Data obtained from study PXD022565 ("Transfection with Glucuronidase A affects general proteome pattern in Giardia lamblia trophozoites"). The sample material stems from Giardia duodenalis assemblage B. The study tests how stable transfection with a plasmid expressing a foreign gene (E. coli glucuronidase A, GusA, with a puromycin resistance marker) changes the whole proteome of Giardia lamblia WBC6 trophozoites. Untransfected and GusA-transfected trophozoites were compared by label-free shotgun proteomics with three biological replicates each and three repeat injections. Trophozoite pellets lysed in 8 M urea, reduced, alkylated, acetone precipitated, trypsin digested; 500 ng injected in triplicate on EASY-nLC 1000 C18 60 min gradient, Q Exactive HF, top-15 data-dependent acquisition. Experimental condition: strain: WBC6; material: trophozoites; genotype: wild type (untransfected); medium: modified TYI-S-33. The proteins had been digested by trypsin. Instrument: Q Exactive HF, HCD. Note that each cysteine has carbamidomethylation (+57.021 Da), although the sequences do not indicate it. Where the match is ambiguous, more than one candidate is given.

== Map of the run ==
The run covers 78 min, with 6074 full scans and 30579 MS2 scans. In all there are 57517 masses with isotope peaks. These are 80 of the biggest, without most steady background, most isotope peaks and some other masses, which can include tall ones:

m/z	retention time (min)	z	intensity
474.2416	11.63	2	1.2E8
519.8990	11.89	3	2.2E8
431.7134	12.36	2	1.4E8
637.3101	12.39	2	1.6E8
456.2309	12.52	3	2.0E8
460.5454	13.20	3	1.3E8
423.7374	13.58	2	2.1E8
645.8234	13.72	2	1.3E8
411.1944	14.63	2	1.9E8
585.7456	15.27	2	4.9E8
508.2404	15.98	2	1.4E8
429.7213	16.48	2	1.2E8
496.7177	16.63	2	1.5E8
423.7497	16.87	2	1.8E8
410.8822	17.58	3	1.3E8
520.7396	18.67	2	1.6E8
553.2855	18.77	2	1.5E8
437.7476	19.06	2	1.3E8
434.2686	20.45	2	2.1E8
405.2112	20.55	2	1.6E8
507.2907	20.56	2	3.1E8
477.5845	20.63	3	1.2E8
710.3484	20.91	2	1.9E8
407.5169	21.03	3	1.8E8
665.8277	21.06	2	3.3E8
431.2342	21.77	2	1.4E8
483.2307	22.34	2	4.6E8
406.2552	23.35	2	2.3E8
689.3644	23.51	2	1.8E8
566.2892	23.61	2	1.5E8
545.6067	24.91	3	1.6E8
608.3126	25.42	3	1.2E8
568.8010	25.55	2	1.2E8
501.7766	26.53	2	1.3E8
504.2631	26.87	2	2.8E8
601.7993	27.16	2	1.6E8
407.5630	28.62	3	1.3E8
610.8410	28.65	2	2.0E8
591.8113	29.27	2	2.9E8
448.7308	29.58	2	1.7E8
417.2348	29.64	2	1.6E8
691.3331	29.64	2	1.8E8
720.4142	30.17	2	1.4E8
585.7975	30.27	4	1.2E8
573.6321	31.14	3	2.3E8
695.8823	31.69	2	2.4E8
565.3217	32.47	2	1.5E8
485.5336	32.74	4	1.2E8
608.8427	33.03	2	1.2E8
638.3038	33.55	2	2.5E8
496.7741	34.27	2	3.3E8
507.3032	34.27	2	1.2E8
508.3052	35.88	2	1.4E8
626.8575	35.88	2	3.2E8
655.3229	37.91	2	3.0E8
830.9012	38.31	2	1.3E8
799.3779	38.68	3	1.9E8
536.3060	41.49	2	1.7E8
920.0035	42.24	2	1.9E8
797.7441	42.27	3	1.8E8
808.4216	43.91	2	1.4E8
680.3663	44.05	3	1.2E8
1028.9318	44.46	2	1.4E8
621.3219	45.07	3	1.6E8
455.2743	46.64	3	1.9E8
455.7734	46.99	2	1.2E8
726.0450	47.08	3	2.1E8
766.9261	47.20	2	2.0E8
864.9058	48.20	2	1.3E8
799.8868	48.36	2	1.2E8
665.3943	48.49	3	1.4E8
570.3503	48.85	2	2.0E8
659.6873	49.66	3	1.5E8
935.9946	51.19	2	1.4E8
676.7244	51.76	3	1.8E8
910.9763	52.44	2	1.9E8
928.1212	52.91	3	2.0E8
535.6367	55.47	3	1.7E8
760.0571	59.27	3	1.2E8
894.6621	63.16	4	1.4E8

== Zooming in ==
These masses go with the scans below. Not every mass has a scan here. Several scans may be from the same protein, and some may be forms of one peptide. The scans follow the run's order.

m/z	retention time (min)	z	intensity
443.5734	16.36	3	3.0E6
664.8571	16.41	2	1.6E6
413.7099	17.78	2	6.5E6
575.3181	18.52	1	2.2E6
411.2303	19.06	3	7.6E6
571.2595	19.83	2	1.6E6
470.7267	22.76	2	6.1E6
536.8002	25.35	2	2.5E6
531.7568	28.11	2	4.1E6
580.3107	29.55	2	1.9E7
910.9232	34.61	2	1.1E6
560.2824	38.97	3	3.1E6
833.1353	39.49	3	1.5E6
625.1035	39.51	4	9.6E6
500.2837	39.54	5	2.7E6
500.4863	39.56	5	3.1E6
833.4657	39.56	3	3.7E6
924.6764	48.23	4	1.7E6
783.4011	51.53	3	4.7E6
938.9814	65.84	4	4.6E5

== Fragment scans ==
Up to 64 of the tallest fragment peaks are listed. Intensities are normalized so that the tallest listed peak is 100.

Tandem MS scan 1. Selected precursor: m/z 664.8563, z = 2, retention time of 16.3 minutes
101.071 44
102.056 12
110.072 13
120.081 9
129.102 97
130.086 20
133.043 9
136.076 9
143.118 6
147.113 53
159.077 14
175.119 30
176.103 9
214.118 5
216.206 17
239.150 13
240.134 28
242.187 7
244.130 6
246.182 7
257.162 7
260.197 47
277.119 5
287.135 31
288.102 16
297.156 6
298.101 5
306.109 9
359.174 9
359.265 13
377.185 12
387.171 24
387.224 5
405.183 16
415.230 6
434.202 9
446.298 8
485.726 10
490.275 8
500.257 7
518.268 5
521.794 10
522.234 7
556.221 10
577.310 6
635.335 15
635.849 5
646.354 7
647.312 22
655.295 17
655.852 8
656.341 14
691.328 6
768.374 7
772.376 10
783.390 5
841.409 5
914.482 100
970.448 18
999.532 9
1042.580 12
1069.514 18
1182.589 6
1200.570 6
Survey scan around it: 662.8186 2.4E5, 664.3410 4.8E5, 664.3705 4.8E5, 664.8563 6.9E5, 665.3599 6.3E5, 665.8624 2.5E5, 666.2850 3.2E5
Sequence: TGQKPEEAEVIK
Assignment confidence: 0.99
Annotated peaks: 147.11 -> y1, 260.20 -> y2, 359.27 -> y3, 914.48 -> y8, 1042.58 -> y9, 521.79 -> y9 2+, 159.08 -> b2, 287.14 -> b3, 415.23 -> b4, 841.41 -> b8, 970.45 -> b9, 485.73 -> b9 2+, 1069.51 -> b10, 129.10 -> y1-H2O, 130.09 -> y1-NH3, 242.19 -> y2-H2O, 577.31 -> y10-NH3 2+, 655.85 -> p-H2O 2+, 656.34 -> p-NH3 2+, 655.30 -> PEEAEV internal, 101.07 -> Q immonium, 102.06 -> E immonium

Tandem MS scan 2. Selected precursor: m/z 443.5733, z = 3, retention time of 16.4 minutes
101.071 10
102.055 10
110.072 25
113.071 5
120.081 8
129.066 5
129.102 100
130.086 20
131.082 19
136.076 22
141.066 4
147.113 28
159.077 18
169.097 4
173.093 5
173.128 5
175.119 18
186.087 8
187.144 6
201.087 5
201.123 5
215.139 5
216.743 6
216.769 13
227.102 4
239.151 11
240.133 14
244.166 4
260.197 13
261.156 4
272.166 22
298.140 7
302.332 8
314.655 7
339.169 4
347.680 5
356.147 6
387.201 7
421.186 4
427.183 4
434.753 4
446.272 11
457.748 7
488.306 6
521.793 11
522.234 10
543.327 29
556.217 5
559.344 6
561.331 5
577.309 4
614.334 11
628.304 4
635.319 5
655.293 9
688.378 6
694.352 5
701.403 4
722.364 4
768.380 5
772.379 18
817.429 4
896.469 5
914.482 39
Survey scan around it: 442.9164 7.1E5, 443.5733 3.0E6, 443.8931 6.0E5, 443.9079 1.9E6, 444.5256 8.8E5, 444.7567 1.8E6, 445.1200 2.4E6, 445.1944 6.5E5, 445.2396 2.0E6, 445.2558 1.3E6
Same neutral mass as scan 1, in a different charge state and at about the same time. Recurring here: scan 1's b2, y1, y2, y8 and y9 2+.
Sequence: TGQKPEEAEVIK
Assignment confidence: 0.99
Annotated peaks: 147.11 -> y1, 260.20 -> y2, 488.31 -> y4, 559.34 -> y5, 817.43 -> y7, 914.48 -> y8, 457.75 -> y8 2+, 521.79 -> y9 2+, 614.33 -> y11 2+, 159.08 -> b2, 129.10 -> y1-H2O, 130.09 -> y1-NH3, 896.47 -> y8-H2O, 577.31 -> y10-NH3 2+, 141.07 -> b2-H2O, 131.08 -> a2, 356.15 -> PEE internal, 427.18 -> PEEA internal, 655.29 -> PEEAEV internal, 101.07 -> Q immonium, 102.06 -> E immonium
Probable co-eluting peptide: KDAELHITGGCK, charge 3, m/z 443.56; its peaks: 421.19 -> y4, 522.23 -> y5, 635.32 -> y6, 694.35 -> b6, 772.38 -> y7

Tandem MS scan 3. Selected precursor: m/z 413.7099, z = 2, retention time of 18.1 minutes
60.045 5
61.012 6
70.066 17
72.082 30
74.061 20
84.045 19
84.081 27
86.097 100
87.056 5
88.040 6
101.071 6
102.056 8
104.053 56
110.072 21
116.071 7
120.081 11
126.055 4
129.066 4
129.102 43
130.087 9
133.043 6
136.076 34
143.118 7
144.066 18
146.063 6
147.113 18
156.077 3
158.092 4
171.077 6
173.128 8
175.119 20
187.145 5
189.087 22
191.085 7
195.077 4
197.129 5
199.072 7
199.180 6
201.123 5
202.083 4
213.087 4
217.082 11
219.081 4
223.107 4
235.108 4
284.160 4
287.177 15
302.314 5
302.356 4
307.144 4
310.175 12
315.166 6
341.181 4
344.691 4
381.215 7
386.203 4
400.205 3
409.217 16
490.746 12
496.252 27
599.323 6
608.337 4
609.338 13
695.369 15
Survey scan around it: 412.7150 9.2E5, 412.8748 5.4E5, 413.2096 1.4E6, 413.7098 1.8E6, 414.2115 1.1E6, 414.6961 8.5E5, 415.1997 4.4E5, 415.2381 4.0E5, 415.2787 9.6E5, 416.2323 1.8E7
Sequence: MSNLAYK
Assignment confidence: 0.98
Annotated peaks: 147.11 -> y1, 310.18 -> y2, 381.22 -> y3, 608.34 -> y5, 695.37 -> y6, 219.08 -> b2, 129.10 -> y1-H2O, 130.09 -> y1-NH3, 191.09 -> a2, 315.17 -> SNL internal, 386.20 -> SNLA internal, 60.05 -> S immonium, 84.08 -> K-NH3 immonium, 86.10 -> L/I immonium, 87.06 -> N immonium, 104.05 -> M immonium, 136.08 -> Y immonium

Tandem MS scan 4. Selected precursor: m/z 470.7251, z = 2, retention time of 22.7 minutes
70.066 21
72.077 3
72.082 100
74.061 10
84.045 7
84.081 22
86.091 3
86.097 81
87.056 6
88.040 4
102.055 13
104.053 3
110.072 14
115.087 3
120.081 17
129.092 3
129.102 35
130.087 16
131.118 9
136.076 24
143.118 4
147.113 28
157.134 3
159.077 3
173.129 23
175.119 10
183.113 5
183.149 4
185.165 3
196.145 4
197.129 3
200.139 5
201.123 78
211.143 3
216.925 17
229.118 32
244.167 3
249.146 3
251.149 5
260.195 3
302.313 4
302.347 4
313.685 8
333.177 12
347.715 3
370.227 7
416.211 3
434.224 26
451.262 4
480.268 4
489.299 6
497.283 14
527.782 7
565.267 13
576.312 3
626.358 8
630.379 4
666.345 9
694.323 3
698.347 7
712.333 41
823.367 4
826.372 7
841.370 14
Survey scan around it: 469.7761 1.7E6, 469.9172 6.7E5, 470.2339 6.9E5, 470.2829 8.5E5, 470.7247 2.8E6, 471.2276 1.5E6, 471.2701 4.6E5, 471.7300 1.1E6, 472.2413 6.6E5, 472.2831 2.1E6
Sequence: VEFMTGEK
Assignment confidence: 0.99
Source protein: SSU ribosomal protein S28E (QR46_4081, A0A132NQD0)
Annotated peaks: 147.11 -> y1, 333.18 -> y3, 434.22 -> y4, 565.27 -> y5, 712.33 -> y6, 841.37 -> y7, 229.12 -> b2, 129.10 -> y1-H2O, 130.09 -> y1-NH3, 416.21 -> y4-H2O, 694.32 -> y6-H2O, 823.37 -> y7-H2O, 201.12 -> a2, 159.08 -> TG internal, 72.08 -> V immonium, 74.06 -> T immonium, 84.05 -> E-H2O immonium, 84.08 -> K-NH3 immonium, 102.06 -> E immonium, 104.05 -> M immonium, 120.08 -> F immonium

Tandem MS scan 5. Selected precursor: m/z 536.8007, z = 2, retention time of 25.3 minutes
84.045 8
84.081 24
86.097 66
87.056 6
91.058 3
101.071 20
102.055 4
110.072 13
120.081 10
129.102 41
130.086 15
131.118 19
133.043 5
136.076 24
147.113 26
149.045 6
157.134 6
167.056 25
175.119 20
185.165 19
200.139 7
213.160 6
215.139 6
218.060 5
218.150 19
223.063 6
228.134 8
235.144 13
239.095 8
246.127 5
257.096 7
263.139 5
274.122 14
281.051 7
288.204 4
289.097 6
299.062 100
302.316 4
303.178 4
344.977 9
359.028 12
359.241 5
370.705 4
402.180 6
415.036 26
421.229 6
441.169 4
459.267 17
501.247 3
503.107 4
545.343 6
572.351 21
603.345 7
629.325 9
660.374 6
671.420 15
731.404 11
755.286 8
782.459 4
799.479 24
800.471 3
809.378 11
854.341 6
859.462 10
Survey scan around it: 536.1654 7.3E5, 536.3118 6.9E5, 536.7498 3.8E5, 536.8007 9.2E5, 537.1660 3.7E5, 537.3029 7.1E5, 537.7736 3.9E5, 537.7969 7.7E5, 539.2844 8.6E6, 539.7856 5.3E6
Sequence: LCQVLGVQR
Assignment confidence: 0.99
Source protein: purine-nucleoside phosphorylase (QR46_3005, A0A132NTM4)
Annotated peaks: 175.12 -> y1, 303.18 -> y2, 459.27 -> y4, 572.35 -> y5, 671.42 -> y6, 799.48 -> y7, 274.12 -> b2, 402.18 -> b3, 501.25 -> b4, 782.46 -> y7-NH3, 246.13 -> a2, 84.05 -> Q-NH3 immonium, 86.10 -> L/I immonium, 101.07 -> Q immonium, 133.04 -> C(cam) immonium

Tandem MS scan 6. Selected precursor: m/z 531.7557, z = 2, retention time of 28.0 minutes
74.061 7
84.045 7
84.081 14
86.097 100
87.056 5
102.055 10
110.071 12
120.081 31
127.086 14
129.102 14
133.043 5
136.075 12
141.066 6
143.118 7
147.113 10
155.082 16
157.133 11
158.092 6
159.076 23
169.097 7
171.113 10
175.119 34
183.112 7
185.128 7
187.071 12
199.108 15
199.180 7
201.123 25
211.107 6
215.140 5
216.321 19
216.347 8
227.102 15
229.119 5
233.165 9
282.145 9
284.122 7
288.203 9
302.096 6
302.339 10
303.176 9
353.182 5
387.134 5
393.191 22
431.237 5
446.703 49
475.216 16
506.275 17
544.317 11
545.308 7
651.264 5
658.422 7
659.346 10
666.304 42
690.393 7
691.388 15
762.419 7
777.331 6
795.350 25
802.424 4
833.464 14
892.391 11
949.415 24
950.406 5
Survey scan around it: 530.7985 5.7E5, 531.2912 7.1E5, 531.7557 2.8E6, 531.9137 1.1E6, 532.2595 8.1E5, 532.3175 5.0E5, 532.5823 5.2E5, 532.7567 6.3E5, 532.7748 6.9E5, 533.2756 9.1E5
Sequence: IGPECISMR
Assignment confidence: 0.99
Annotated peaks: 175.12 -> y1, 393.19 -> y3, 506.28 -> y4, 666.30 -> y5, 795.35 -> y6, 892.39 -> y7, 446.70 -> y7 2+, 949.42 -> y8, 475.22 -> y8 2+, 171.11 -> b2, 158.09 -> y1-NH3, 777.33 -> y6-H2O, 143.12 -> a2, 127.09 -> GP-CO internal, 155.08 -> GP internal, 183.11 -> IS-H2O internal, 199.11 -> PE-CO internal, 201.12 -> IS internal, 227.10 -> PE internal, 284.12 -> GPE internal, 387.13 -> PEC internal, 84.05 -> E-H2O immonium, 86.10 -> L/I immonium, 102.06 -> E immonium, 133.04 -> C(cam) immonium
Probable co-eluting peptide: EVAAFIQQR, charge 2, m/z 531.29; its peaks: 229.12 -> b2, 303.18 -> y2, 431.24 -> y3, 544.32 -> y4, 691.39 -> y5, 833.46 -> y7

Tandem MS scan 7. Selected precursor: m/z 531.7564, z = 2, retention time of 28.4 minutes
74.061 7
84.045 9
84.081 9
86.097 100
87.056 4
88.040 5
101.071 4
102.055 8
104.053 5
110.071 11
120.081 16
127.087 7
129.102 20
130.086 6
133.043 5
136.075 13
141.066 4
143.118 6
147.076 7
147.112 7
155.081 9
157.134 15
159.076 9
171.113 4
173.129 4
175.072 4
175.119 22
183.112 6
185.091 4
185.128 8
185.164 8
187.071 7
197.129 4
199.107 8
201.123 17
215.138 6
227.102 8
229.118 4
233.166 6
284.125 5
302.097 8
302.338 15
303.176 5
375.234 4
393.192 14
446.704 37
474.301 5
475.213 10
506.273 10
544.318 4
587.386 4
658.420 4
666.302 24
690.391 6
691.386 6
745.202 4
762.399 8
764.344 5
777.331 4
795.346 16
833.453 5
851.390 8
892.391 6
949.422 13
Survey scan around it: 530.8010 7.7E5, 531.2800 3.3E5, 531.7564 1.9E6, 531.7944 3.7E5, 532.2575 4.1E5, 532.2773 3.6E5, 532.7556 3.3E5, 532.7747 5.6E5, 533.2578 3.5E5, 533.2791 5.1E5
Same precursor as scan 6 and at about the same time. Shared peaks include scan 6's y3, y4, y5, y6, y7, y7 2+, y8 and y8 2+.
Sequence: IGPECISMR
Assignment confidence: 0.99
Annotated peaks: 175.12 -> y1, 393.19 -> y3, 506.27 -> y4, 666.30 -> y5, 795.35 -> y6, 892.39 -> y7, 446.70 -> y7 2+, 949.42 -> y8, 475.21 -> y8 2+, 171.11 -> b2, 777.33 -> y6-H2O, 143.12 -> a2, 127.09 -> GP-CO internal, 155.08 -> GP internal, 173.13 -> IS-CO internal, 183.11 -> IS-H2O internal, 199.11 -> PE-CO internal, 201.12 -> IS internal, 227.10 -> PE internal, 284.13 -> GPE internal, 84.05 -> E-H2O immonium, 86.10 -> L/I immonium, 102.06 -> E immonium, 104.05 -> M immonium, 133.04 -> C(cam) immonium

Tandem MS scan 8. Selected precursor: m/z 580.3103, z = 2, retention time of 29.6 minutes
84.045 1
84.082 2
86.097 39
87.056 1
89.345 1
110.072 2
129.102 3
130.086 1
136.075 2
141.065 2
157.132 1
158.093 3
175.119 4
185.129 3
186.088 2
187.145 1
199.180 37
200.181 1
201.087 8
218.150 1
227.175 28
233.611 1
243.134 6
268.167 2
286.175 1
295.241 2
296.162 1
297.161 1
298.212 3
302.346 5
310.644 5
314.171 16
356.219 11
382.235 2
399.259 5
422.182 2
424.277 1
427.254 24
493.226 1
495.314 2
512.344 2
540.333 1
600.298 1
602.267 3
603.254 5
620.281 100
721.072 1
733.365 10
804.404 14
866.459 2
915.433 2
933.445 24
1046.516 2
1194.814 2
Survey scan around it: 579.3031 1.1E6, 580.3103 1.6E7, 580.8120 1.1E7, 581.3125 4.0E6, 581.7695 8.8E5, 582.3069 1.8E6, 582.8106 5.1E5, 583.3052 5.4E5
Sequence: LLEAIPTSCR
Assignment confidence: 0.99
Annotated peaks: 175.12 -> y1, 422.18 -> y3, 620.28 -> y5, 310.64 -> y5 2+, 733.37 -> y6, 804.40 -> y7, 933.45 -> y8, 227.18 -> b2, 356.22 -> b3, 427.25 -> b4, 158.09 -> y1-NH3, 602.27 -> y5-H2O, 603.25 -> y5-NH3, 915.43 -> y8-H2O, 199.18 -> a2, 399.26 -> a4, 157.13 -> AI-CO internal, 185.13 -> AI internal, 201.09 -> EA internal, 243.13 -> LE internal, 296.16 -> LEA-H2O internal, 314.17 -> LEA internal, 84.05 -> E-H2O immonium, 86.10 -> L/I immonium, 200.18 -> a2 13C

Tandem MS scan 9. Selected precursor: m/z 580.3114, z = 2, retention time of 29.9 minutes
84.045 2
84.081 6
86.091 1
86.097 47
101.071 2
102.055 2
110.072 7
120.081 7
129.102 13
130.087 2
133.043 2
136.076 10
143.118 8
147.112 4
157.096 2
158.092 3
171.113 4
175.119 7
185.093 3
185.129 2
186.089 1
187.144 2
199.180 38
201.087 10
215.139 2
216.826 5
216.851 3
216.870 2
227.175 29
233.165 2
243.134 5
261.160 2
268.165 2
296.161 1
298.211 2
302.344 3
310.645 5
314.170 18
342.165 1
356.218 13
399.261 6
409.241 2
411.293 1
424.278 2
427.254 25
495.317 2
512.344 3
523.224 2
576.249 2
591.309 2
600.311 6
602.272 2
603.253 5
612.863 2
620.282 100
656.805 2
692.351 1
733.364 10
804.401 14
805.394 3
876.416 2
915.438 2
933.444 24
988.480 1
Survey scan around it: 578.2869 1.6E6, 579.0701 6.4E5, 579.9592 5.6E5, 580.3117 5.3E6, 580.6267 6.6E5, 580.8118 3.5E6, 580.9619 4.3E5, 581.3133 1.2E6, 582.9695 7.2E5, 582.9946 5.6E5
Same precursor as scan 8 and at about the same time. Recurring here: that scan's b3, b4, y1, y5, y5 2+, y6, y7 and y8.
Sequence: LLEAIPTSCR
Assignment confidence: 0.99
Annotated peaks: 175.12 -> y1, 523.22 -> y4, 620.28 -> y5, 310.65 -> y5 2+, 733.36 -> y6, 804.40 -> y7, 933.44 -> y8, 227.18 -> b2, 356.22 -> b3, 427.25 -> b4, 158.09 -> y1-NH3, 602.27 -> y5-H2O, 603.25 -> y5-NH3, 915.44 -> y8-H2O, 409.24 -> b4-H2O, 199.18 -> a2, 399.26 -> a4, 185.13 -> AI internal, 201.09 -> EA internal, 215.14 -> LE-CO internal, 243.13 -> LE internal, 296.16 -> LEA-H2O internal, 314.17 -> LEA internal, 84.05 -> E-H2O immonium, 86.10 -> L/I immonium, 102.06 -> E immonium, 133.04 -> C(cam) immonium

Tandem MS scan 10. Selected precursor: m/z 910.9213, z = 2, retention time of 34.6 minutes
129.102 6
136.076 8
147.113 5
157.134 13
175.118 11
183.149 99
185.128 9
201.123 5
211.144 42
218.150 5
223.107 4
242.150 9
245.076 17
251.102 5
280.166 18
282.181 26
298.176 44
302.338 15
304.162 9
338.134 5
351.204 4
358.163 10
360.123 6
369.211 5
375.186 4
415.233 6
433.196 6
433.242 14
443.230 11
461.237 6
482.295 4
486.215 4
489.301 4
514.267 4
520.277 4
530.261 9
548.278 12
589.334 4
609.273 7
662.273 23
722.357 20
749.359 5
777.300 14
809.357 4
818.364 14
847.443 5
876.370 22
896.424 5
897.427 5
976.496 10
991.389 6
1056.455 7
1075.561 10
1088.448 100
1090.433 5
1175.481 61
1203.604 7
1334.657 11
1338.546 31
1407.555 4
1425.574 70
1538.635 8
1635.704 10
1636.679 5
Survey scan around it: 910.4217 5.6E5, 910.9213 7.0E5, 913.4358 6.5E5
Sequence: ALPISYSPDVDNDEER isolated at M+1
Assignment confidence: 0.99
Annotated peaks: 175.12 -> y1, 304.16 -> y2, 433.20 -> y3, 662.27 -> y5, 777.30 -> y6, 876.37 -> y7, 991.39 -> y8, 1088.45 -> y9, 1175.48 -> y10, 1338.55 -> y11, 1425.57 -> y12, 1538.64 -> y13, 1635.70 -> y14, 818.36 -> y14 2+, 185.13 -> b2, 282.18 -> b3, 482.30 -> b5, 1407.56 -> y12-H2O, 809.36 -> y14-H2O 2+, 157.13 -> a2, 183.15 -> LP-CO internal, 201.12 -> IS internal, 211.14 -> LP internal, 223.11 -> SY-CO internal, 245.08 -> DE internal, 251.10 -> SY internal, 280.17 -> PIS-H2O internal, 298.18 -> PIS internal, 338.13 -> SYS internal, 461.24 -> PISY internal, 136.08 -> Y immonium

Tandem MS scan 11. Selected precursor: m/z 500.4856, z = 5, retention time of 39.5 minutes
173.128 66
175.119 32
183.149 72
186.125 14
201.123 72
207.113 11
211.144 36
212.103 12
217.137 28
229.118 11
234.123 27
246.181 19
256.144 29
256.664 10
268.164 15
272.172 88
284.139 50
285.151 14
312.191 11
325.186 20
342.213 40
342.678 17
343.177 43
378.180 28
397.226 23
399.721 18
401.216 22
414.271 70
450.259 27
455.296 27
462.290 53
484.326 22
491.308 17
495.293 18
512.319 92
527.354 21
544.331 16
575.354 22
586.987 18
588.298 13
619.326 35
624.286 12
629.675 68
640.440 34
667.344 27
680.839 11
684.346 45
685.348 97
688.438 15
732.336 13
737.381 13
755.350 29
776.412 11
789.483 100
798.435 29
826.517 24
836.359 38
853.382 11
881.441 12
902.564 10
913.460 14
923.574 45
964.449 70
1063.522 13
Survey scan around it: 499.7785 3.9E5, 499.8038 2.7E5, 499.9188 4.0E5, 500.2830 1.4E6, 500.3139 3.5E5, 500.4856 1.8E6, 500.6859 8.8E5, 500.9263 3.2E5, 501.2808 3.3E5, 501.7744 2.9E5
Sequence: KVNLGVGAYRDESGKPWILPAVK isolated at M+1
Assignment confidence: 0.99
Annotated peaks: 246.18 -> y2, 414.27 -> y4, 527.35 -> y5, 640.44 -> y6, 826.52 -> y7, 923.57 -> y8, 462.29 -> y8 2+, 586.99 -> y15 3+, 629.68 -> y17 3+, 342.21 -> b3, 455.30 -> b4, 512.32 -> b5, 256.66 -> b5 2+, 211.14 -> b2-NH3, 325.19 -> b3-NH3, 495.29 -> b5-NH3, 484.33 -> a5, 268.16 -> PAV internal, 397.23 -> PWI internal

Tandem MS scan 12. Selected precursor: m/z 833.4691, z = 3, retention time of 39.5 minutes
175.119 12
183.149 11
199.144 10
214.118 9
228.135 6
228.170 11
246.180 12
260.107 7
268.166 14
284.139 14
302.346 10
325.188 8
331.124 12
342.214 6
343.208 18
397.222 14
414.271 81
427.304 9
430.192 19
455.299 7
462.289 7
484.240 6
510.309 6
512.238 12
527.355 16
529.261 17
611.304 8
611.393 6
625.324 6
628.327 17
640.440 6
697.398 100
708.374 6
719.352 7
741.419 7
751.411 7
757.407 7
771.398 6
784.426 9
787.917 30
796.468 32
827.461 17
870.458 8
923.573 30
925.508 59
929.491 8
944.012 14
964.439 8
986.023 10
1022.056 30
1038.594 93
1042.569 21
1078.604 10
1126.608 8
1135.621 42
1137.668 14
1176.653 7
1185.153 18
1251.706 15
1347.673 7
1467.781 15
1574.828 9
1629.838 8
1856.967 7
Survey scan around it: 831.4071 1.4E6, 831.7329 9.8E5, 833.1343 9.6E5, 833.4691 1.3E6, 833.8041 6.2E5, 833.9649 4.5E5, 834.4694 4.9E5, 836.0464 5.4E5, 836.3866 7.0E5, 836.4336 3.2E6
Sequence: KVNLGVGAYRDESGKPWILPAVK isolated at M+1
Assignment confidence: 0.90
Annotated peaks: 246.18 -> y2, 414.27 -> y4, 527.36 -> y5, 640.44 -> y6, 923.57 -> y8, 462.29 -> y8 2+, 944.01 -> y17 2+, 1022.06 -> y19 2+, 1078.60 -> y20 2+, 1135.62 -> y21 2+, 1185.15 -> y22 2+, 228.17 -> b2, 342.21 -> b3, 455.30 -> b4, 611.39 -> b6, 1574.83 -> b15, 787.92 -> b15 2+, 929.49 -> b17 2+, 986.02 -> b18 2+, 1042.57 -> b19 2+, 1126.61 -> b21 2+, 1176.65 -> y22-NH3 2+, 325.19 -> b3-NH3, 427.30 -> a4, 827.46 -> p-NH3 3+, 214.12 -> GVG internal, 228.14 -> VGA internal, 268.17 -> PAV internal, 397.22 -> PWI internal, 510.31 -> PWIL internal

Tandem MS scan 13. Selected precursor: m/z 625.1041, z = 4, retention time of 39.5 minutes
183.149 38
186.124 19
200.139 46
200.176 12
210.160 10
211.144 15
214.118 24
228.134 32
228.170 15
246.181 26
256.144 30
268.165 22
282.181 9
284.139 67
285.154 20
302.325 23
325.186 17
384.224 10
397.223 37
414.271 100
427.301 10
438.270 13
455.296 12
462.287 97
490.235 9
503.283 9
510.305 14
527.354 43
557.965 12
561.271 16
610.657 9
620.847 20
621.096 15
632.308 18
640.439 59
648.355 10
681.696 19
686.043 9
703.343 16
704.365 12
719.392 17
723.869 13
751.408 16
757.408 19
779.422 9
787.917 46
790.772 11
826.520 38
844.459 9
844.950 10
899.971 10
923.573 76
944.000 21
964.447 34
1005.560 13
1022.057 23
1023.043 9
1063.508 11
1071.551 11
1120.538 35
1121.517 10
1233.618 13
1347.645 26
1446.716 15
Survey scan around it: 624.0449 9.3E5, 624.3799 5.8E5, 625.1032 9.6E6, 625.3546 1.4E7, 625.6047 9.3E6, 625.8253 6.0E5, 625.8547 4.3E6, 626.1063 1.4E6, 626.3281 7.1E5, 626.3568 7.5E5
Sequence: KVNLGVGAYRDESGKPWILPAVK
Assignment confidence: 0.99
Annotated peaks: 246.18 -> y2, 414.27 -> y4, 527.35 -> y5, 640.44 -> y6, 826.52 -> y7, 923.57 -> y8, 462.29 -> y8 2+, 944.00 -> y17 2+, 1022.06 -> y19 2+, 681.70 -> y19 3+, 719.39 -> y20 3+, 757.41 -> y21 3+, 228.17 -> b2, 455.30 -> b4, 1446.72 -> b14, 723.87 -> b14 2+, 787.92 -> b15 2+, 557.97 -> b16 3+, 751.41 -> b21 3+, 210.16 -> b2-H2O, 211.14 -> b2-NH3, 325.19 -> b3-NH3, 438.27 -> b4-NH3, 200.18 -> a2, 427.30 -> a4, 620.85 -> p-NH3 4+, 186.12 -> GK internal, 200.14 -> NL-CO internal, 214.12 -> VN internal, 228.13 -> NL internal, 256.14 -> PW-CO internal, 268.17 -> PAV internal, 282.18 -> LPA internal, 284.14 -> PW internal, 285.15 -> NLG internal, 384.22 -> VNLG internal, 397.22 -> PWI internal, 510.31 -> PWIL internal, 621.10 -> p-NH3 4+ 13C

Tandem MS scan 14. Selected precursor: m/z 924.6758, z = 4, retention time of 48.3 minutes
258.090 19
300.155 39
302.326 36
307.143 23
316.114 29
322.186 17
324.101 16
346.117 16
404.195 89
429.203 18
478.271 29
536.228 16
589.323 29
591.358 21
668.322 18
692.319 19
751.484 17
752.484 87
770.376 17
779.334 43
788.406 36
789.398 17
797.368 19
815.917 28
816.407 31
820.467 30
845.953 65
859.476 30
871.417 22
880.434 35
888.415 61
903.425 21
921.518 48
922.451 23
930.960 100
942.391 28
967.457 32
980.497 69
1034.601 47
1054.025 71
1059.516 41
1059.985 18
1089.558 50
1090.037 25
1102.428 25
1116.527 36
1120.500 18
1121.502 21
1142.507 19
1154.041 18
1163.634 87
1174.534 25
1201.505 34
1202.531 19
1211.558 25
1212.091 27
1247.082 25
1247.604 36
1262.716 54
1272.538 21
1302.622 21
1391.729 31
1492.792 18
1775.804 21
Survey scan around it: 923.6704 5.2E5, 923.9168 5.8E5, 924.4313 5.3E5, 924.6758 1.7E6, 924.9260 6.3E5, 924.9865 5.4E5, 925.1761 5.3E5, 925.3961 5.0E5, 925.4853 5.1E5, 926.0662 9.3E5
Sequence: DKYEGWYCVADEAFVTETNLKDGVDAQGKPCK isolated at M+2
Assignment confidence: 0.99
Annotated peaks: 307.14 -> y2, 404.20 -> y3, 589.32 -> y5, 788.41 -> y7, 903.43 -> y8, 1059.52 -> y10, 1174.53 -> y11, 1302.62 -> y12, 815.92 -> y15 2+, 880.43 -> y16 2+, 930.96 -> y17 2+, 980.50 -> y18 2+, 1054.03 -> y19 2+, 1089.56 -> y20 2+, 1211.56 -> y22 2+, 1247.08 -> y23 2+, 536.23 -> b4, 779.33 -> b6, 942.39 -> b7, 1102.43 -> b8, 1201.51 -> b9, 1272.54 -> b10, 871.42 -> y16-H2O 2+, 922.45 -> y17-NH3 2+, 258.09 -> PC internal, 316.11 -> ADE internal, 324.10 -> YC internal

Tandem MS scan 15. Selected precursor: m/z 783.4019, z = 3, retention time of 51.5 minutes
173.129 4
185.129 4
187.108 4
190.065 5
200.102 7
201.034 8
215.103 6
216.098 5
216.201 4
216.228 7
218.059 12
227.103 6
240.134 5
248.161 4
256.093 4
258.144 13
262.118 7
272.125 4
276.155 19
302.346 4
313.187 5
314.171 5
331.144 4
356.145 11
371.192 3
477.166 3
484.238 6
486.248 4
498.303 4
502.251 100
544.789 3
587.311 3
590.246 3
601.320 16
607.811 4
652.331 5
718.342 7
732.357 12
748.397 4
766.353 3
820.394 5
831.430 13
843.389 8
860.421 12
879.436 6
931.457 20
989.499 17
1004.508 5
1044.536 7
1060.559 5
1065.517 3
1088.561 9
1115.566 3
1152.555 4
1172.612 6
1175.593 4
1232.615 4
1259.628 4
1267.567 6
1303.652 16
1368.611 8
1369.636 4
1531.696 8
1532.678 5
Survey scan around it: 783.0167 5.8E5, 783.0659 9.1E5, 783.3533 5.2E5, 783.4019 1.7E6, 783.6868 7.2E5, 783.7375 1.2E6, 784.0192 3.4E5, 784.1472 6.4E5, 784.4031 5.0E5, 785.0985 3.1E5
Sequence: KITDEMITGVSGALAQMVPEEK isolated at M+1
Assignment confidence: 0.99
Annotated peaks: 276.16 -> y2, 502.25 -> y4, 601.32 -> y5, 732.36 -> y6, 860.42 -> y7, 931.46 -> y8, 1044.54 -> y9, 1115.57 -> y10, 1172.61 -> y11, 1259.63 -> y12, 587.31 -> b5, 718.34 -> b6, 831.43 -> b7, 989.50 -> b9, 1088.56 -> b10, 544.79 -> b10 2+, 1175.59 -> b11, 1232.62 -> b12, 1303.65 -> b13, 652.33 -> b13 2+, 258.14 -> y2-H2O, 484.24 -> y4-H2O, 843.39 -> y7-NH3, 486.25 -> b9-H2O 2+, 607.81 -> b12-H2O 2+, 185.13 -> AL internal, 187.11 -> VS internal, 200.10 -> AQ internal, 216.10 -> SGA internal, 227.10 -> PE internal, 313.19 -> LAQ internal, 331.14 -> AQM internal, 356.15 -> PEE internal, 477.17 -> TDEM internal

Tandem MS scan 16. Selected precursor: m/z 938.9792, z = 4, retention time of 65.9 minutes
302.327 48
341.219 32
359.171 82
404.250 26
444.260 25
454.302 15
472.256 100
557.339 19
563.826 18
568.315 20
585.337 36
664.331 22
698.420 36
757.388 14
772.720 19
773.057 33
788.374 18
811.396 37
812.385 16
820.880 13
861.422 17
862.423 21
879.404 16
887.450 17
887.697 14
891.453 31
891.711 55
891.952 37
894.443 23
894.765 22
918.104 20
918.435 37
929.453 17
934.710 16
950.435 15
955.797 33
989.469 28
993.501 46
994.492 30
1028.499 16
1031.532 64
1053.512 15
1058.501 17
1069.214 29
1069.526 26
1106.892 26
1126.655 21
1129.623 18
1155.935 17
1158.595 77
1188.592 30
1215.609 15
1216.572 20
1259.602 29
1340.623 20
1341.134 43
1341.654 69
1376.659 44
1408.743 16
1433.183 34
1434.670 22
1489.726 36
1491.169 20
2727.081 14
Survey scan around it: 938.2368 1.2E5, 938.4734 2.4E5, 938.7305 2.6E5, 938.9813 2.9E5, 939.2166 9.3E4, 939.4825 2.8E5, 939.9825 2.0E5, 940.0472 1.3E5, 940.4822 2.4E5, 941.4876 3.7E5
Sequence: STPFNLILLAYSDPLKHLSHYCQQLFMESLGK isolated at M+2
Assignment confidence: 0.55
Other contenders: STPFN[+0.9840]LILLAYSDPLKHLSHYCQQLFMESLGK isolated at M+1 (0.35)
Annotated peaks, assuming the first: 404.25 -> y4, 664.33 -> y6, 811.40 -> y7, 1340.62 -> y11, 820.88 -> y13 2+, 989.47 -> y16 2+, 1053.51 -> y17 2+, 1158.60 -> y19 2+, 772.72 -> y19 3+, 1259.60 -> y21 2+, 1341.13 -> y22 2+, 894.44 -> y22 3+, 1376.66 -> y23 2+, 918.10 -> y23 3+, 1433.18 -> y24 2+, 955.80 -> y24 3+, 1489.73 -> y25 2+, 993.50 -> y25 3+, 1106.89 -> y28 3+, 1155.94 -> y29 3+, 891.45 -> y30 4+, 1341.65 -> b23-NH3 2+, 341.22 -> NLI internal, 359.17 -> PFN internal, 454.30 -> NLIL internal, 472.26 -> PFNL internal, 585.34 -> PFNLI internal, 698.42 -> PFNLIL internal, 773.06 -> y19 3+ 13C, 891.71 -> y30 4+ 13C, 918.44 -> y23 3+ 13C

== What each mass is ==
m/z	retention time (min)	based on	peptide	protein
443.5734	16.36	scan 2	TGQKPEEAEVIK	-
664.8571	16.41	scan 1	TGQKPEEAEVIK	-
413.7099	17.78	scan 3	MSNLAYK	-
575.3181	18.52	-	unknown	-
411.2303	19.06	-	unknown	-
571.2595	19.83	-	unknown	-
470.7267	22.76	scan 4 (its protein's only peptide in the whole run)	VEFMTGEK	SSU ribosomal protein S28E (A0A132NQD0) (rests on one peptide)
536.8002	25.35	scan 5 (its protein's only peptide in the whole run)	LCQVLGVQR	purine-nucleoside phosphorylase (A0A132NTM4) (rests on one peptide)
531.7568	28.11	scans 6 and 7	IGPECISMR	-
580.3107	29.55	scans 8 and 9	LLEAIPTSCR	-
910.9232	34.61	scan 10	ALPISYSPDVDNDEER isolated at M+1	-
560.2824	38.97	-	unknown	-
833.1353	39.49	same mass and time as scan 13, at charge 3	KVNLGVGAYRDESGKPWILPAVK	-
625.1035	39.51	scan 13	KVNLGVGAYRDESGKPWILPAVK	-
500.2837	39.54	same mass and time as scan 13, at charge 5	KVNLGVGAYRDESGKPWILPAVK	-
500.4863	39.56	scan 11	KVNLGVGAYRDESGKPWILPAVK isolated at M+1	-
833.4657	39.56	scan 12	KVNLGVGAYRDESGKPWILPAVK isolated at M+1	-
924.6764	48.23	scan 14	DKYEGWYCVADEAFVTETNLKDGVDAQGKPCK isolated at M+2	-
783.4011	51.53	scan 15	KITDEMITGVSGALAQMVPEEK isolated at M+1	-
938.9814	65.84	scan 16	STPFNLILLAYSDPLKHLSHYCQQLFMESLGK isolated at M+2 (uncertain)	-